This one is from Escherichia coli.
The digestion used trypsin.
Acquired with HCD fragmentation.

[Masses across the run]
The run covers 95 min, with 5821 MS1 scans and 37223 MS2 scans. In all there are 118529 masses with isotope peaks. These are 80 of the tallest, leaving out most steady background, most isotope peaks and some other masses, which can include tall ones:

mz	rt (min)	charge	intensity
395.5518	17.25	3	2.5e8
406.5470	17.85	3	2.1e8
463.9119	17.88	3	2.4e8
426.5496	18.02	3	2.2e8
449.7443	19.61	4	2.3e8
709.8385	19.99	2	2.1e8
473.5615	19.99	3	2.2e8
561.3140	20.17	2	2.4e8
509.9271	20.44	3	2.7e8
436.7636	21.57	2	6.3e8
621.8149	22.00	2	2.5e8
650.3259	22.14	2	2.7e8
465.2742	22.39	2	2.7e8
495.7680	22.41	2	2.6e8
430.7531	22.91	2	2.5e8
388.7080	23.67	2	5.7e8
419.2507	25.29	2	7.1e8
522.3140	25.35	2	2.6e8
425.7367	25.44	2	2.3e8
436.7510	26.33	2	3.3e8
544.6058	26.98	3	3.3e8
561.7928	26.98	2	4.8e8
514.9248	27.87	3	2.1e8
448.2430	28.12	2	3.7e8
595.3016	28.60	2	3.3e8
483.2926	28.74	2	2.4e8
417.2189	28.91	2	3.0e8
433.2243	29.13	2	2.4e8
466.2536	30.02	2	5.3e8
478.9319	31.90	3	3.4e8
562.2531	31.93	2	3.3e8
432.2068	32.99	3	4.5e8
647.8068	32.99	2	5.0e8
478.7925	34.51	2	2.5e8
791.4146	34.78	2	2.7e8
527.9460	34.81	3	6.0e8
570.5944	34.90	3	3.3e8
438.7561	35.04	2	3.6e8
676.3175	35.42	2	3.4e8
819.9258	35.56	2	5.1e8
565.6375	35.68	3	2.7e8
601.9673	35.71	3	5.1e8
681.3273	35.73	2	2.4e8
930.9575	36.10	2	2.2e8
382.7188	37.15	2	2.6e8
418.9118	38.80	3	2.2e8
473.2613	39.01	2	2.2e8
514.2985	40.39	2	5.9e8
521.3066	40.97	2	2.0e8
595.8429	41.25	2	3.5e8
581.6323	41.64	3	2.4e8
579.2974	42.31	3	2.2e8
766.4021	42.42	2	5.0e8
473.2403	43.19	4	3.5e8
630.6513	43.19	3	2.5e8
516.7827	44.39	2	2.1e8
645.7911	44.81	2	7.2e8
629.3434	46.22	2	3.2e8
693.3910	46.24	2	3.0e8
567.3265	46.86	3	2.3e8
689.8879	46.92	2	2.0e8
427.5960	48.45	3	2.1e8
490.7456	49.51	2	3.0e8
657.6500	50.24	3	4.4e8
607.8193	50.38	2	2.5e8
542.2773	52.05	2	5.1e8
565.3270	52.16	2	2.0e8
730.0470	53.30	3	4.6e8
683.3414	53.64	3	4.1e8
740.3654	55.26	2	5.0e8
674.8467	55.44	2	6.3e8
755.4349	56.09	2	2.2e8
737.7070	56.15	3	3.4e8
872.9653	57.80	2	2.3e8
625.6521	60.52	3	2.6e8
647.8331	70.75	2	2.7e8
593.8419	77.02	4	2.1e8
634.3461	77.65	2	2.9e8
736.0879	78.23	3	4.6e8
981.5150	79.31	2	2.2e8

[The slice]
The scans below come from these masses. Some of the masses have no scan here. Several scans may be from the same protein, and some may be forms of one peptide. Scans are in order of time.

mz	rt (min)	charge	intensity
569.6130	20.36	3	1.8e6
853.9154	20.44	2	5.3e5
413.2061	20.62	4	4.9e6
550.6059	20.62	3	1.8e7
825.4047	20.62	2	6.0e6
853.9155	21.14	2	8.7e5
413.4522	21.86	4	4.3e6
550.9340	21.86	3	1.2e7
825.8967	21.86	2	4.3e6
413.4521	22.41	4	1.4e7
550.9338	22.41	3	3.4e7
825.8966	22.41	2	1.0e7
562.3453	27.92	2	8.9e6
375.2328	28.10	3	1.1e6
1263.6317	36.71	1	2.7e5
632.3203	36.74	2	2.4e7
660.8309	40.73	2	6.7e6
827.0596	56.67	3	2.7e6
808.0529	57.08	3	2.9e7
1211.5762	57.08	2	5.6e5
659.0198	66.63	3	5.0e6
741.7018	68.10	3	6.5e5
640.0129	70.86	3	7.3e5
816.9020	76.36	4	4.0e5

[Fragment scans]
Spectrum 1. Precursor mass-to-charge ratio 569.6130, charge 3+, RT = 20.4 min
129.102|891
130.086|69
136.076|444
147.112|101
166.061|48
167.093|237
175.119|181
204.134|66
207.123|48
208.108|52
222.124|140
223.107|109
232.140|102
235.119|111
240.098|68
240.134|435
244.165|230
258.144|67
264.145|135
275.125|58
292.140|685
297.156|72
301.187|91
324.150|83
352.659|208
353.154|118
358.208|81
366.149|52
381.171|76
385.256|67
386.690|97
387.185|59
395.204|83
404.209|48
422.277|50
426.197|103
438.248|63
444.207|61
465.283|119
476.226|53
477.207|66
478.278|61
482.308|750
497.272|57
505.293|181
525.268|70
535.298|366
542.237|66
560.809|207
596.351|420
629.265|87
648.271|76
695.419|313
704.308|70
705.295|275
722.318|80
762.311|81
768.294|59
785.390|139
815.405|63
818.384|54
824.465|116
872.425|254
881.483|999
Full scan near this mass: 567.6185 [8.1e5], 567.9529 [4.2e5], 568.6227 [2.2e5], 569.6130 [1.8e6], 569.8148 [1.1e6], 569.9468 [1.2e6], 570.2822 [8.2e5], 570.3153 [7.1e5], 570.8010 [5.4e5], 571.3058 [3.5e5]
Fragment assignments:
y1	147.112
y2	244.165
y3	438.248
y4	535.298
y6	785.390
y7	872.425
b7	722.318
y1-H2O	129.102
y1-NH3	130.086
b2-H2O	240.098
b4-H2O	476.226
b4-NH3	477.207
b6-NH3	648.271
b6-H2O 2+	324.150
b7-H2O	704.308
b7-NH3	705.295
b7-H2O 2+	352.659
b7-NH3 2+	353.154
b8-NH3	818.384
GLS-H2O internal	240.134
GLS internal	258.144
HGNG internal	366.149
SYPH(cam) internal	542.237
imm(Y)	136.076
Proposed peptide: QEVHGNGLSSYPH(cam)PK
Est. probability: 75%

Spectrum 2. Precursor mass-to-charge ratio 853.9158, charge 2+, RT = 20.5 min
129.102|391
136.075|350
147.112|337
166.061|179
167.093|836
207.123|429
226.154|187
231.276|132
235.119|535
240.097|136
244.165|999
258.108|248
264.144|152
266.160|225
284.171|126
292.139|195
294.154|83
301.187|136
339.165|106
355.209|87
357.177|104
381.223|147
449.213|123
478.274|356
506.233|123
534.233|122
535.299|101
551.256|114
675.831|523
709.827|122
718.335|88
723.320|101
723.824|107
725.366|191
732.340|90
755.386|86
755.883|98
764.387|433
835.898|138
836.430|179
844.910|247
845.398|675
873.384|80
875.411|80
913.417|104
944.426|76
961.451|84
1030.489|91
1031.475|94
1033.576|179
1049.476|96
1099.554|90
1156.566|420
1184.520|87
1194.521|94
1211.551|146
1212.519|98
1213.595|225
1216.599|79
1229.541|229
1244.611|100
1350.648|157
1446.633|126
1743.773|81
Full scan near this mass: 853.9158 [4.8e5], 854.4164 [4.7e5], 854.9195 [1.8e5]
Fragment assignments:
y1	147.112
y2	244.165
y3	381.223
y4	478.274
y10	1099.554
y11	1156.566
y12	1350.648
y12 2+	675.831
y13 2+	725.366
b2	258.108
b3	357.177
b4	551.256
b11	1229.541
b13 2+	732.340
y1-H2O	129.102
y2-H2O	226.154
b2-H2O	240.097
b3-H2O	339.165
b4-NH3	534.233
b8-NH3	875.411
b9-H2O	961.451
b10-NH3	1049.476
b11-H2O	1211.551
b11-NH3	1212.519
b13-NH3	1446.633
b13-H2O 2+	723.320
b13-NH3 2+	723.824
p-H2O 2+	844.910
p-NH3 2+	845.398
PH-CO internal	207.123
PH internal	235.119
VH(cam)-CO internal	266.160
VH(cam) internal	294.154
imm(Y)	136.075
Proposed peptide: QEVH(cam)GNGLSSYPHPK
Est. probability: 75%

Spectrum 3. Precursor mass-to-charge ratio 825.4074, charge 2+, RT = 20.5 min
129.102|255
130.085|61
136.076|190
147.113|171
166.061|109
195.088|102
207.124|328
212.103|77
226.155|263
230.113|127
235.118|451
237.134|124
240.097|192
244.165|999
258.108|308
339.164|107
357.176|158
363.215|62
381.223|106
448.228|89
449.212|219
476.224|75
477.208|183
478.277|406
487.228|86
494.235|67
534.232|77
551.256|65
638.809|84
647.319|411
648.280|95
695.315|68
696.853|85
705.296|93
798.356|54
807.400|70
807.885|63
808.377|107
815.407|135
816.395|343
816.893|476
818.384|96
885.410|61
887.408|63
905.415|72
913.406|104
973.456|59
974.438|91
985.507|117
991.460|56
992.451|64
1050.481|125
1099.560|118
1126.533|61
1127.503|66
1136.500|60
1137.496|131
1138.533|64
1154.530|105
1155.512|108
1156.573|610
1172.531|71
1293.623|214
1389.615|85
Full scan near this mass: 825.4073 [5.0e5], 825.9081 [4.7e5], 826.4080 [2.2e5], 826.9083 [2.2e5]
Fragment assignments:
y1	147.113
y2	244.165
y3	381.223
y4	478.277
y7	815.407
y9	985.507
y10	1099.560
y11	1156.573
y12	1293.623
y12 2+	647.319
y13 2+	696.853
b2	258.108
b3	357.176
b4	494.235
b5	551.256
b11	1172.531
y1-H2O	129.102
y1-NH3	130.085
y2-H2O	226.155
y3-H2O	363.215
y12-NH3 2+	638.809
b2-H2O	240.097
b3-H2O	339.164
b4-H2O	476.224
b4-NH3	477.208
b5-NH3	534.232
b7-NH3	705.296
b8-NH3	818.384
b9-NH3	905.415
b10-H2O	991.460
b11-H2O	1154.530
b11-NH3	1155.512
b13-NH3	1389.615
b13-NH3 2+	695.315
a2	230.113
p-H2O 2+	816.395
p-NH3 2+	816.893
HG internal	195.088
PH-CO internal	207.124
PH internal	235.118
VH internal	237.134
imm(Y)	136.076
Proposed peptide: QEVHGNGLSSYPHPK
Est. probability: 99%

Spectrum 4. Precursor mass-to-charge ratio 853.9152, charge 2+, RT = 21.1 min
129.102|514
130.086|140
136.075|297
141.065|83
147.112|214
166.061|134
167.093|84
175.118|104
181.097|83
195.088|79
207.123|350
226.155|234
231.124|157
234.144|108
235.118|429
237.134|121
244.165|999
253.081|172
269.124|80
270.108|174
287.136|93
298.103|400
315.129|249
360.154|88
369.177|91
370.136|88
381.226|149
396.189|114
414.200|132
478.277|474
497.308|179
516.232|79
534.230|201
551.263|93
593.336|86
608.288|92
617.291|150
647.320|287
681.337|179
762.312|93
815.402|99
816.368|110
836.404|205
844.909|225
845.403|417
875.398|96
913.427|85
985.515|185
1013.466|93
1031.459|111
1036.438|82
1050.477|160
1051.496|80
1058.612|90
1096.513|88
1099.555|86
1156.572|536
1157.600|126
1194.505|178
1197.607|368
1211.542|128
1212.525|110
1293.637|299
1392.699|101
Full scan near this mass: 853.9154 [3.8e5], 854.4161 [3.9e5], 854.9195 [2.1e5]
Compared with scan 3, the neutral mass is about 57.02 Da heavier. Shared peaks include that scan's y3, y4, y7, y9, y10, y11, y12 and y12 2+. Shifted by that mass: scan 3's b2 to 315.129, b3 to 414.200, b4 to 551.263.
Fragment assignments:
y1	147.112
y2	244.165
y3	381.226
y4	478.277
y7	815.402
y9	985.515
y10	1099.555
y11	1156.572
y12	1293.637
y12 2+	647.320
y13	1392.699
b2	315.129
b3	414.200
b4	551.263
b5	608.288
y1-H2O	129.102
y1-NH3	130.086
y2-H2O	226.155
b2-NH3	298.103
b3-H2O	396.189
b4-NH3	534.230
b7-NH3	762.312
b8-NH3	875.398
b11-H2O	1211.542
b11-NH3	1212.525
a2	287.136
p-H2O 2+	844.909
p-NH3 2+	845.403
HG-CO internal	167.093
HG internal	195.088
PH-CO internal	207.123
PH internal	235.118
VH internal	237.134
imm(Y)	136.075
Proposed peptide: QE(cam)VHGNGLSSYPHPK
Est. probability: 50%
Close rivals: (cam)-QEVHGNGLSSYPHPK [10%]
The fragments leave the site open.

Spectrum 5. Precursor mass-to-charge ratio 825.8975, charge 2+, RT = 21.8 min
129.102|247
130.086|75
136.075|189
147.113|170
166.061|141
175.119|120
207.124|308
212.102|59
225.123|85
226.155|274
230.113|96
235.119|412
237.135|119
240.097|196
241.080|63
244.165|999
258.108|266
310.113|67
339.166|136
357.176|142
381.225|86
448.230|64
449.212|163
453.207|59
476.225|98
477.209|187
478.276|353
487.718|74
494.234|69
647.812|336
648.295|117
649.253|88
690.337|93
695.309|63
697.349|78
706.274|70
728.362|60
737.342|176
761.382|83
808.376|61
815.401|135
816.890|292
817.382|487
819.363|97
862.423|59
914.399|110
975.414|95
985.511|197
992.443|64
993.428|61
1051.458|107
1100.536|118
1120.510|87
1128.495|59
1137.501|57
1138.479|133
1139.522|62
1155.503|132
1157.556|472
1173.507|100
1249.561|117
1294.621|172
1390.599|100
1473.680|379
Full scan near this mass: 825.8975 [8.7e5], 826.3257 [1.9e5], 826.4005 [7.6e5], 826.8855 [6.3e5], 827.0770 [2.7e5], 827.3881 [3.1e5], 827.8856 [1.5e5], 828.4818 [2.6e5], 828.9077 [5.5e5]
Against scan 3, this peptide measures about 0.98 Da heavier. Shared peaks include scan 3's b3, b4, y1, y2, y3, y4, y7 and y9. Moved by the same mass, divided by the ion's charge: that scan's b11 to 1173.507, y10 to 1100.536, y11 to 1157.556, y12 to 1294.621, y12 2+ to 647.812.
Fragment assignments:
y1	147.113
y2	244.165
y3	381.225
y4	478.276
y7	815.401
y9	985.511
y10	1100.536
y11	1157.556
y12	1294.621
y12 2+	647.812
y13 2+	697.349
b2	258.108
b3	357.176
b4	494.234
b11	1173.507
y1-H2O	129.102
y1-NH3	130.086
y2-H2O	226.155
b2-H2O	240.097
b2-NH3	241.080
b3-H2O	339.166
b4-H2O	476.225
b4-NH3	477.209
b6-NH3	649.253
b7-NH3	706.274
b8-NH3	819.363
b9-H2O 2+	453.207
b10-H2O	992.443
b10-NH3	993.428
b11-H2O	1155.503
b13-NH3	1390.599
b13-H2O 2+	695.309
a2	230.113
p-H2O 2+	816.890
p-NH3 2+	817.382
PH-CO internal	207.124
PH internal	235.119
VH internal	237.135
HGN(deam) internal	310.113
imm(Y)	136.075
Proposed peptide: QEVHGN(deam)GLSSYPHPK
Est. probability: 99%

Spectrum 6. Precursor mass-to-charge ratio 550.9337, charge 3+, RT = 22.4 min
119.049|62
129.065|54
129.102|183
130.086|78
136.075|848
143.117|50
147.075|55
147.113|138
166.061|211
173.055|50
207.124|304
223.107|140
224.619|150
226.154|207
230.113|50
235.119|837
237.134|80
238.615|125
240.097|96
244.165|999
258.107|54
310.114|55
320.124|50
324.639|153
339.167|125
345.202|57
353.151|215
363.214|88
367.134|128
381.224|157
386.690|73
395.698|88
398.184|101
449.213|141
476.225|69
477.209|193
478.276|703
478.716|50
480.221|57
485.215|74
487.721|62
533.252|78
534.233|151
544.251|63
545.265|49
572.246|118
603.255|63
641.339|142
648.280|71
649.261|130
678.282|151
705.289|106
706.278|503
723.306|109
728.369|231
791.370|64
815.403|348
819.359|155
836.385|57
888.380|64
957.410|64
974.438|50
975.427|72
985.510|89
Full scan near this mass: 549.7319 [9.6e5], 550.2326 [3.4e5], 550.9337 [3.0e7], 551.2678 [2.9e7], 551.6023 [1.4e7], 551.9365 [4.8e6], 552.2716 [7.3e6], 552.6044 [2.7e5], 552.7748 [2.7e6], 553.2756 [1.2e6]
Same neutral mass as scan 5, in a different charge state. The peaks in common include that scan's b2, y1, y2, y3, y4, y7 and y9.
Fragment assignments:
y1	147.113
y2	244.165
y3	381.224
y4	478.276
y5	641.339
y6	728.369
y7	815.403
y9	985.510
b2	258.107
b7	723.306
b8	836.385
y1-H2O	129.102
y1-NH3	130.086
y2-H2O	226.154
y3-H2O	363.214
b2-H2O	240.097
b3-H2O	339.167
b4-H2O	476.225
b4-NH3	477.209
b4-H2O 2+	238.615
b5-H2O	533.252
b5-NH3	534.233
b6-NH3	649.261
b6-H2O 2+	324.639
b7-H2O	705.289
b7-NH3	706.278
b7-H2O 2+	353.151
b8-NH3	819.359
a2	230.113
GN(deam) internal	173.055
PH-CO internal	207.124
PH internal	235.119
VH internal	237.134
HGN(deam) internal	310.114
HGN(deam)G internal	367.134
YPH internal	398.184
SYPH internal	485.215
imm(Y)	136.075
Proposed peptide: QEVHGN(deam)GLSSYPHPK
Est. probability: 95%

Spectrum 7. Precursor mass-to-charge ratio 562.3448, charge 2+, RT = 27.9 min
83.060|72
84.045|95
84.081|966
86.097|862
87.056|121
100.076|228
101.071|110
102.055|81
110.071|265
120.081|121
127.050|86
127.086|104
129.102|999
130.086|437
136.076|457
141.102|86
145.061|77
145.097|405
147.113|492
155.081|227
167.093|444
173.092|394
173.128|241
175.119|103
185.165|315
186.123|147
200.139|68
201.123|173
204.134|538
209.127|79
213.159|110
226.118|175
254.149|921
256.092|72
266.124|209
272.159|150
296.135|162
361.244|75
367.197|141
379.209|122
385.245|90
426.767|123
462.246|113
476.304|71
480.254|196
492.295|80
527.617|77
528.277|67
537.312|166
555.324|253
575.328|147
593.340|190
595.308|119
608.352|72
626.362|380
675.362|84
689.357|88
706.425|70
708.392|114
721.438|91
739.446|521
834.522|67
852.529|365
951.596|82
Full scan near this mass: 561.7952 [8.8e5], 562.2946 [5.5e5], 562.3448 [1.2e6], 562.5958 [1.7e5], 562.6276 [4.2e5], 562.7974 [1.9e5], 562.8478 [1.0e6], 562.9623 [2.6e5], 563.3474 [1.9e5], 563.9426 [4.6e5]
Fragment assignments:
y1	147.113
y3	361.244
y4	555.324
y5	626.362
y6	739.446
y7	852.529
y7 2+	426.767
y8	951.596
y8 2+	476.304
b2	173.092
b3	272.159
b4	385.245
y1-H2O	129.102
y1-NH3	130.086
y4-H2O	537.312
y5-H2O	608.352
y6-H2O	721.438
y7-H2O	834.522
b2-H2O	155.081
b3-H2O	254.149
a2	145.097
TV-CO internal	173.128
VI-CO internal	185.165
TV internal	201.123
VI internal	213.159
AH(cam) internal	266.124
H(cam)T internal	296.135
LAH(cam) internal	379.209
LAH(cam)T internal	480.254
ILAH(cam) internal	492.295
imm(K-NH3)	84.081
imm(L/I)	86.097
imm(H)	110.071
Proposed peptide: ATVILAH(cam)TIK
Est. probability: 75%

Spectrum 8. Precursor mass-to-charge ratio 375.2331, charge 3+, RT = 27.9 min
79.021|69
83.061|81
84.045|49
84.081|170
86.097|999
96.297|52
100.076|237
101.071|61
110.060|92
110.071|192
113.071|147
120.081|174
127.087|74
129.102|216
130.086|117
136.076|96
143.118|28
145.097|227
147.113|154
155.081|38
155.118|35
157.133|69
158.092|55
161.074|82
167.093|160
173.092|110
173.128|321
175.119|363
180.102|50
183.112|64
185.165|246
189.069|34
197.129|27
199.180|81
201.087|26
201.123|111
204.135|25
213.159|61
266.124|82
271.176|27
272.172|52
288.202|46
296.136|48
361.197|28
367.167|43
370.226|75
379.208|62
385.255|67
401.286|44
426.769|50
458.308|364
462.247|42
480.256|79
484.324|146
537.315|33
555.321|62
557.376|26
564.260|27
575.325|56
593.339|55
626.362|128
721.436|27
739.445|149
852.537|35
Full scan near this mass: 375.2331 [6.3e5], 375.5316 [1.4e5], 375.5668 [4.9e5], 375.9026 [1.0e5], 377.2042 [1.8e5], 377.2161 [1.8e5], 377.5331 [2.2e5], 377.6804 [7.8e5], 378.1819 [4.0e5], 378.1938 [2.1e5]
Fragment assignments:
y1	147.113
y4	555.321
y5	626.362
y6	739.445
y6 2+	370.226
y7	852.537
y7 2+	426.769
b2	173.092
y1-H2O	129.102
y1-NH3	130.086
y4-H2O	537.315
y6-H2O	721.436
b2-H2O	155.081
a2	145.097
LAH(cam) internal	379.208
LAH(cam)T internal	480.256
imm(K-NH3)	84.081
imm(L/I)	86.097
imm(H)	110.071
Proposed peptide: ATVILAH(cam)TIK
Est. probability: 70%

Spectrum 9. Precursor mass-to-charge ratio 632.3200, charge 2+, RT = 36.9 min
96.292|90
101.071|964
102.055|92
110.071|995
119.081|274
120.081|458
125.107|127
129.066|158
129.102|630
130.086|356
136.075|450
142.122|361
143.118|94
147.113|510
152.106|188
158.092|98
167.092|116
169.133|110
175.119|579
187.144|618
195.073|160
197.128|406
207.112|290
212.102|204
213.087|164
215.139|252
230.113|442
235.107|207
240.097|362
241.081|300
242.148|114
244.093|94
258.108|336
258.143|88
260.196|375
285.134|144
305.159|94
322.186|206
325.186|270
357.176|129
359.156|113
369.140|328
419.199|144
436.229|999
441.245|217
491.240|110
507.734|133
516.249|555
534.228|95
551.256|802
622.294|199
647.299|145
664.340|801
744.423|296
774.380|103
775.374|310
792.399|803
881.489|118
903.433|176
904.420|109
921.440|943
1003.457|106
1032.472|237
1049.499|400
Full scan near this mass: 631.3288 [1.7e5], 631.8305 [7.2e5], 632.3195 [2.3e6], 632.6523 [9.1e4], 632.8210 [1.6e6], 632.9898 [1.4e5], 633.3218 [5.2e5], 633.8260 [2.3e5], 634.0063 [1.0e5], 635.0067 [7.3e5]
Fragment assignments:
y1	175.119
y2	322.186
y3	436.229
y4	551.256
y5	664.340
y6	792.399
y7	921.440
y8	1049.499
b2	215.139
y1-NH3	158.092
y2-NH3	305.159
y3-NH3	419.199
y4-NH3	534.228
y6-H2O	774.380
y6-NH3	775.374
y7-H2O	903.433
y7-NH3	904.420
y8-NH3	1032.472
y8-H2O 2+	516.249
b2-H2O	197.128
b3-H2O	325.186
a2	187.144
TQ-H2O internal	212.102
TQ internal	230.113
QE-H2O internal	240.097
QL internal	242.148
QE internal	258.108
QLD internal	357.176
TQE internal	359.156
imm(Q)	101.071
imm(E)	102.055
imm(F)	120.081
Proposed peptide: LTQEQLDNFR
Est. probability: 99%

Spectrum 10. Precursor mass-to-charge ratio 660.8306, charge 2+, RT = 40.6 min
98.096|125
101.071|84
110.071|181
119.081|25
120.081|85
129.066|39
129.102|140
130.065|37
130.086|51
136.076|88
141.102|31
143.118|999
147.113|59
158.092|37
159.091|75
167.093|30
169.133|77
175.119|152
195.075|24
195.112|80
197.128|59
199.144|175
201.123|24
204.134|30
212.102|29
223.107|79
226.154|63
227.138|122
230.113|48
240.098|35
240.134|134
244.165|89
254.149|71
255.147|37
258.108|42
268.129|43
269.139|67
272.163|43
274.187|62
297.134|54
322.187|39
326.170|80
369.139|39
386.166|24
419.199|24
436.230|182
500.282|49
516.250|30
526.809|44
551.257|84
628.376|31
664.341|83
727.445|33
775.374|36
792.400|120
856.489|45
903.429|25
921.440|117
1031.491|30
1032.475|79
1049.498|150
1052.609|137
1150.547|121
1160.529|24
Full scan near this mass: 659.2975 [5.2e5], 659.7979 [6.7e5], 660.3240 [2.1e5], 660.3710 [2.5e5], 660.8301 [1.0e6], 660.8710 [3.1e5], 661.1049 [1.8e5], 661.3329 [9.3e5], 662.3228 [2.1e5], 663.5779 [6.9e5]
Compared with scan 9, the neutral mass is about 57.02 Da heavier. The peaks in common include that scan's y1, y2, y3, y4, y5, y6, y7 and y8. Moved by the same mass: scan 9's b2 to 272.163.
Fragment assignments:
y1	175.119
y2	322.187
y3	436.230
y4	551.257
y5	664.341
y6	792.400
y7	921.440
y8	1049.498
y9	1150.547
b2	272.163
y1-NH3	158.092
y3-NH3	419.199
y6-NH3	775.374
y7-H2O	903.429
y8-H2O	1031.491
y8-NH3	1032.475
y8-H2O 2+	516.250
b2-H2O	254.149
a1	143.118
a2	244.165
TQ-H2O internal	212.102
TQ internal	230.113
QE-H2O internal	240.098
QE internal	258.108
QEQ internal	386.166
imm(Q)	101.071
imm(F)	120.081
Proposed peptide: (cam)-LTQEQLDNFR
Est. probability: 85%

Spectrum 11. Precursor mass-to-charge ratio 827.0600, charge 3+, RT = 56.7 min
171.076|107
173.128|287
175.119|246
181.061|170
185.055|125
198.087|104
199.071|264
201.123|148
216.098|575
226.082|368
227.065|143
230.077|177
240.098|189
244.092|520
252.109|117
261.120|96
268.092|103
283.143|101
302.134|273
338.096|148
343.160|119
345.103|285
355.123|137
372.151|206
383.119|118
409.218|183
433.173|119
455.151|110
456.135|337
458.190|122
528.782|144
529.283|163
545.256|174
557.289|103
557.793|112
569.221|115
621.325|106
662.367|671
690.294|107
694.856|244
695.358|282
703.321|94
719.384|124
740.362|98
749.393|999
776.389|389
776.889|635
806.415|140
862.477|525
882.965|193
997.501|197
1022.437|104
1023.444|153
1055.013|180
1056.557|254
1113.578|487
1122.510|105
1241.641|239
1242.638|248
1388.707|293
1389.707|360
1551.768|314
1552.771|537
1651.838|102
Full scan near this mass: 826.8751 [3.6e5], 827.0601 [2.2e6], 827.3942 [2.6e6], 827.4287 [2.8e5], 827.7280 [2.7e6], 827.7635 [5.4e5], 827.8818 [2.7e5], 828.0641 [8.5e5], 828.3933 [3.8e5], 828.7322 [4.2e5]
Fragment assignments:
y1	175.119
y3	409.218
y6	662.367
y7	749.393
y8	862.477
y9	1056.557
y9 2+	528.782
y10	1113.578
y10 2+	557.289
y11	1241.641
y11 2+	621.325
y12	1388.707
y12 2+	694.856
y13	1551.768
y13 2+	776.389
b2	244.092
b3	372.151
b2-H2O	226.082
b2-NH3	227.065
b3-NH3	355.123
a2	216.098
IS-CO internal	173.128
IS internal	201.123
DGG internal	230.077
GH(cam) internal	252.109
GGDL internal	343.160
DGGD internal	345.103
y9 2+ M+1	529.283
y10 2+ M+1	557.793
y12 2+ M+1	695.358
y13 2+ M+1	776.889
y11 M+1	1242.638
y12 M+1	1389.707
y13 M+1	1552.771
Proposed peptide: NEQDGGDLVYFQGH(cam)ISPGVYAR
Est. probability: 90%

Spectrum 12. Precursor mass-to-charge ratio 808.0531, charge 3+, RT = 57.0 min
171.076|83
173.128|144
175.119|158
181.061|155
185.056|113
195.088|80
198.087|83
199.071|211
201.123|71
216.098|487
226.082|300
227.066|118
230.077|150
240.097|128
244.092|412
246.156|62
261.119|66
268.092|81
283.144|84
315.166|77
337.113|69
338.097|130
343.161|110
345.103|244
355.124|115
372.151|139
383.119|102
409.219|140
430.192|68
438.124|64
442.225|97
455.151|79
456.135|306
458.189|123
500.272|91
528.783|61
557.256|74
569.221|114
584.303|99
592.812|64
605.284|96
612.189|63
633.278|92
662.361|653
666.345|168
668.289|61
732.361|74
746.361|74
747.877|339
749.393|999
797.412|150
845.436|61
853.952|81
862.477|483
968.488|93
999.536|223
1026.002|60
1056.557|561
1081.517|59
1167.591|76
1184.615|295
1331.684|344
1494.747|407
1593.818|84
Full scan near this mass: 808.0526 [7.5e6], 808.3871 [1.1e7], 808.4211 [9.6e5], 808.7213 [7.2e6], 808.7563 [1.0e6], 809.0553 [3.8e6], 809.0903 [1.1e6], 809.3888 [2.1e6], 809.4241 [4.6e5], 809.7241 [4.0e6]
Compared with scan 11, this peptide measures about 57.02 Da lighter. Recurring here: scan 11's b2, b3, y1, y3, y6, y7 and y8. Moved by the same mass, divided by the ion's charge: scan 11's y9 to 999.536, y9 2+ to 500.272, y10 to 1056.557, y10 2+ to 528.783, y11 to 1184.615.
Fragment assignments:
y1	175.119
y2	246.156
y3	409.219
y6	662.361
y7	749.393
y8	862.477
y9	999.536
y9 2+	500.272
y10	1056.557
y10 2+	528.783
y11	1184.615
y11 2+	592.812
y12	1331.684
y12 2+	666.345
y13	1494.747
y13 2+	747.877
y14	1593.818
y14 2+	797.412
y15 2+	853.952
y18 2+	968.488
y19 2+	1026.002
b2	244.092
b3	372.151
y7-NH3	732.361
y11-NH3	1167.591
y11-NH3 2+	584.303
y20-NH3 2+	1081.517
b2-H2O	226.082
b2-NH3	227.066
b3-NH3	355.124
a2	216.098
IS-CO internal	173.128
GH internal	195.088
IS internal	201.123
DGG internal	230.077
GGDL internal	343.161
DGGD internal	345.103
Proposed peptide: NEQDGGDLVYFQGHISPGVYAR
Est. probability: 99%

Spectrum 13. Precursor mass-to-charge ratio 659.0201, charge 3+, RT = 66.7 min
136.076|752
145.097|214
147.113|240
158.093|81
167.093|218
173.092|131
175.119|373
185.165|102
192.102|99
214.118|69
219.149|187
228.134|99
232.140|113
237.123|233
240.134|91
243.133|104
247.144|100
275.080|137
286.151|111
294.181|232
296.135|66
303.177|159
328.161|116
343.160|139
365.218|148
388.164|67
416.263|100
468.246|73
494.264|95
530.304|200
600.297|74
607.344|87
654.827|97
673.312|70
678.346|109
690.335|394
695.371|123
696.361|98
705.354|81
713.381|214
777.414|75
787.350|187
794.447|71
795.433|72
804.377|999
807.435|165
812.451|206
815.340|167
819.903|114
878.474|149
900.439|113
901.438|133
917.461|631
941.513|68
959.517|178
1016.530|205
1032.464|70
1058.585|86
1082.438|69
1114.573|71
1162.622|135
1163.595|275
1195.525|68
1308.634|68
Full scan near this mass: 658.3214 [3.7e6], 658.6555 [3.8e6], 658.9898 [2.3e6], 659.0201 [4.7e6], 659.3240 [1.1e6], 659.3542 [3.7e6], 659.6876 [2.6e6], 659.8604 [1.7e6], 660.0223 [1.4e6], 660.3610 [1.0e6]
Fragment assignments:
y1	175.119
y2	303.177
y3	416.263
y4	530.304
y5	690.335
y6	804.377
y7	917.461
y8	1016.530
y9	1163.595
b5	600.297
b6	713.381
b7	812.451
b8	959.517
b9	1058.585
y1-NH3	158.093
y2-NH3	286.151
y5-NH3	673.312
y6-NH3	787.350
y7-NH3	900.439
b2-H2O	240.134
b4-H2O	468.246
b6-H2O	695.371
b6-NH3	696.361
b7-H2O	794.447
b8-H2O	941.513
VF-CO internal	219.149
NL internal	228.134
VF internal	247.144
NC(cam) internal	275.080
LDN internal	343.160
INC(cam) internal	388.164
Proposed peptide: EKLDNLVFVINC(cam)NLQR
Est. probability: 99%

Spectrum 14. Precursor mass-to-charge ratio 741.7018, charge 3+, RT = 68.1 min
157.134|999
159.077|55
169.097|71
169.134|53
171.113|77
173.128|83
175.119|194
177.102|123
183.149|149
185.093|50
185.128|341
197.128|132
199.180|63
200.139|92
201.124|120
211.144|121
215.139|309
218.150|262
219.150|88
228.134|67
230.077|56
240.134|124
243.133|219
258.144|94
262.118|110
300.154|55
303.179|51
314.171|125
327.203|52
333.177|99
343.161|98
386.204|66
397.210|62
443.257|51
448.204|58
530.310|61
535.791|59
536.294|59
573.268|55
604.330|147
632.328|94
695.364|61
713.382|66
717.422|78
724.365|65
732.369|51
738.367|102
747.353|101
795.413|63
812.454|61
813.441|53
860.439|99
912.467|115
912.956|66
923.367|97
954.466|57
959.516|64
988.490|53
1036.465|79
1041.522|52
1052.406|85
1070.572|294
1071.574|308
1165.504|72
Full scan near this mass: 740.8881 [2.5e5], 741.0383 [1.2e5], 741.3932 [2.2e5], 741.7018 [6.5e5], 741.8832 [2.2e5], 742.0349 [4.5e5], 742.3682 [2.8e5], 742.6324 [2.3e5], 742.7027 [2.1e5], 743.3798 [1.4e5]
Fragment assignments:
y1	175.119
y2	303.179
y4	530.310
y6	1052.406
y7	1165.504
b2	258.144
b6	713.382
b7	812.454
b8	959.516
y10-NH3 2+	747.353
b2-H2O	240.134
b6-H2O	695.364
b7-NH3	795.413
Proposed peptide: EKLDNLVFVINC(gsh)NLQR
Est. probability: 30%

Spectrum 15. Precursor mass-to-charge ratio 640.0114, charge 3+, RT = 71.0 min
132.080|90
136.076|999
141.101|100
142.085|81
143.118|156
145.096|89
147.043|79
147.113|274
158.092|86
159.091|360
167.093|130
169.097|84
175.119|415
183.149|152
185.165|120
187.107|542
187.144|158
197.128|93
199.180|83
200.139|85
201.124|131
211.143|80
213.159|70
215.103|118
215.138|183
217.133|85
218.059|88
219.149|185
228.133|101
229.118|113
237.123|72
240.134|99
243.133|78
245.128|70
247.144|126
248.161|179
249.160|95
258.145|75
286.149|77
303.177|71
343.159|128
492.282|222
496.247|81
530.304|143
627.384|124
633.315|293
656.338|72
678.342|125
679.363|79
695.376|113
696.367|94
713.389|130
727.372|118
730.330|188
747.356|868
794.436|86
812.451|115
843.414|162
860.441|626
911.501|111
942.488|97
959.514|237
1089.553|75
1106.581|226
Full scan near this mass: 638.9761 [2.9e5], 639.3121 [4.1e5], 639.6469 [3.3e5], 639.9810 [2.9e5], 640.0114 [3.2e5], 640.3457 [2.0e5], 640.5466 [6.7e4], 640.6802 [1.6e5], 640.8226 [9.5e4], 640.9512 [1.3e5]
Relative to scan 13, this peptide measures about 57.03 Da lighter. Recurring here: that scan's b6, b7, b8, y1, y2 and y4. Shifted by that mass: that scan's y5 to 633.315, y6 to 747.356, y7 to 860.441, y9 to 1106.581.
Fragment assignments:
y1	175.119
y2	303.177
y4	530.304
y5	633.315
y6	747.356
y7	860.441
y9	1106.581
b2	258.145
b6	713.389
b7	812.451
b8	959.514
y1-NH3	158.092
y2-NH3	286.149
y6-NH3	730.330
y7-NH3	843.414
y9-NH3	1089.553
b2-H2O	240.134
b6-H2O	695.376
b7-H2O	794.436
b8-NH3	942.488
LDN internal	343.159
Proposed peptide: EKLDNLVFVINCNLQR
Est. probability: 99%

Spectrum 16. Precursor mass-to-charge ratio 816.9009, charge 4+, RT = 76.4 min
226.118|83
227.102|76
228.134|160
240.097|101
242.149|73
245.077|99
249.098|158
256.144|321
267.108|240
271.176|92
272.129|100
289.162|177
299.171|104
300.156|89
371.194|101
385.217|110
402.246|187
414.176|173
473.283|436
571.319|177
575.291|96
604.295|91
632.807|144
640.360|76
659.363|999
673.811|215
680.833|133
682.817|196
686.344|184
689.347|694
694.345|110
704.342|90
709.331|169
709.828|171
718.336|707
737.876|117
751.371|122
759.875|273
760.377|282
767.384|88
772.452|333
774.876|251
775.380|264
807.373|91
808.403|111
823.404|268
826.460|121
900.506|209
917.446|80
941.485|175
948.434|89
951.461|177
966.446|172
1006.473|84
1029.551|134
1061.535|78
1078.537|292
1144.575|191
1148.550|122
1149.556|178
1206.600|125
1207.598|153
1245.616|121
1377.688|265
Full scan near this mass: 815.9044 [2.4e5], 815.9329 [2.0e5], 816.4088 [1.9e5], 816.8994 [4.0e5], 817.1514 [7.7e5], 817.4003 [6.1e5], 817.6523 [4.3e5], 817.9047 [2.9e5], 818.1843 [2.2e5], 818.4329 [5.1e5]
Fragment assignments:
y2	289.162
y3	402.246
y4	473.283
y5	659.363
y6	772.452
y7	900.506
y8	1029.551
y9	1144.575
y10	1245.616
b2	267.108
b3	414.176
b7	966.446
b11 2+	682.817
b12 2+	718.336
b13 2+	774.876
b16 2+	917.446
y3-NH3	385.217
b2-H2O	249.098
b7-H2O	948.434
b11-H2O 2+	673.811
b12-H2O 2+	709.331
b12-NH3 2+	709.828
PE internal	227.102
LN internal	228.134
QI internal	242.149
DE internal	245.077
ALN internal	299.171
EQI internal	371.194
b13 2+ M+1	775.380
Proposed peptide: EHFFGK(cam)YPETAALVADWTDEQIWALNR
Est. probability: 70%

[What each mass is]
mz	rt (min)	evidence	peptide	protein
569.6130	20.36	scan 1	QEVHGNGLSSYPH(cam)PK (uncertain)	aceE, if the peptide is right
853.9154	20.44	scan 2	QEVH(cam)GNGLSSYPHPK (uncertain)	aceE, if the peptide is right
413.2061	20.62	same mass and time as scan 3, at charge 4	QEVHGNGLSSYPHPK	aceE
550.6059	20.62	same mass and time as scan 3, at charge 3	QEVHGNGLSSYPHPK	aceE
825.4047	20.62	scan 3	QEVHGNGLSSYPHPK	aceE
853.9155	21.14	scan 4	QE(cam)VHGNGLSSYPHPK (uncertain)	aceE, if the peptide is right
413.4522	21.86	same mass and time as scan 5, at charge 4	QEVHGN(deam)GLSSYPHPK	aceE
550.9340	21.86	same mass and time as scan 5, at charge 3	QEVHGN(deam)GLSSYPHPK	aceE
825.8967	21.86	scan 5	QEVHGN(deam)GLSSYPHPK	aceE
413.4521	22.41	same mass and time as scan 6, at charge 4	QEVHGN(deam)GLSSYPHPK	aceE
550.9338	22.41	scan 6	QEVHGN(deam)GLSSYPHPK	aceE
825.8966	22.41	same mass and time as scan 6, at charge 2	QEVHGN(deam)GLSSYPHPK	aceE
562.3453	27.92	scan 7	ATVILAH(cam)TIK (uncertain)	aceE, if the peptide is right
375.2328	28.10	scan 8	ATVILAH(cam)TIK (uncertain)	aceE, if the peptide is right
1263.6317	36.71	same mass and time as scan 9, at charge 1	LTQEQLDNFR	aceE
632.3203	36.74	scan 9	LTQEQLDNFR	aceE
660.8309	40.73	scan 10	(cam)-LTQEQLDNFR	aceE
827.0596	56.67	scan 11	NEQDGGDLVYFQGH(cam)ISPGVYAR	aceE
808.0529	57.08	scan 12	NEQDGGDLVYFQGHISPGVYAR	aceE
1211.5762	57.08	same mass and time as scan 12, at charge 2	NEQDGGDLVYFQGHISPGVYAR	aceE
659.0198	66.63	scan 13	EKLDNLVFVINC(cam)NLQR	aceE
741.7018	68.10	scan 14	EKLDNLVFVINC(gsh)NLQR (only a guess)	aceE, if the peptide is right
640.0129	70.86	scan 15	EKLDNLVFVINCNLQR	aceE
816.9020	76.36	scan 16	EHFFGK(cam)YPETAALVADWTDEQIWALNR (uncertain)	aceE, if the peptide is right

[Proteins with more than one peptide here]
- Scans 3, 5, 6, 9, 10, 11, 12, 13 and 15: 4 peptides of Pyruvate dehydrogenase E1 component (aceE, P0AFG9). These scans cover residues 130-151, 158-182 and 249-264 of its 887 residues. Scans 1, 2, 4, 7, 8, 14 and 16 may belong here too.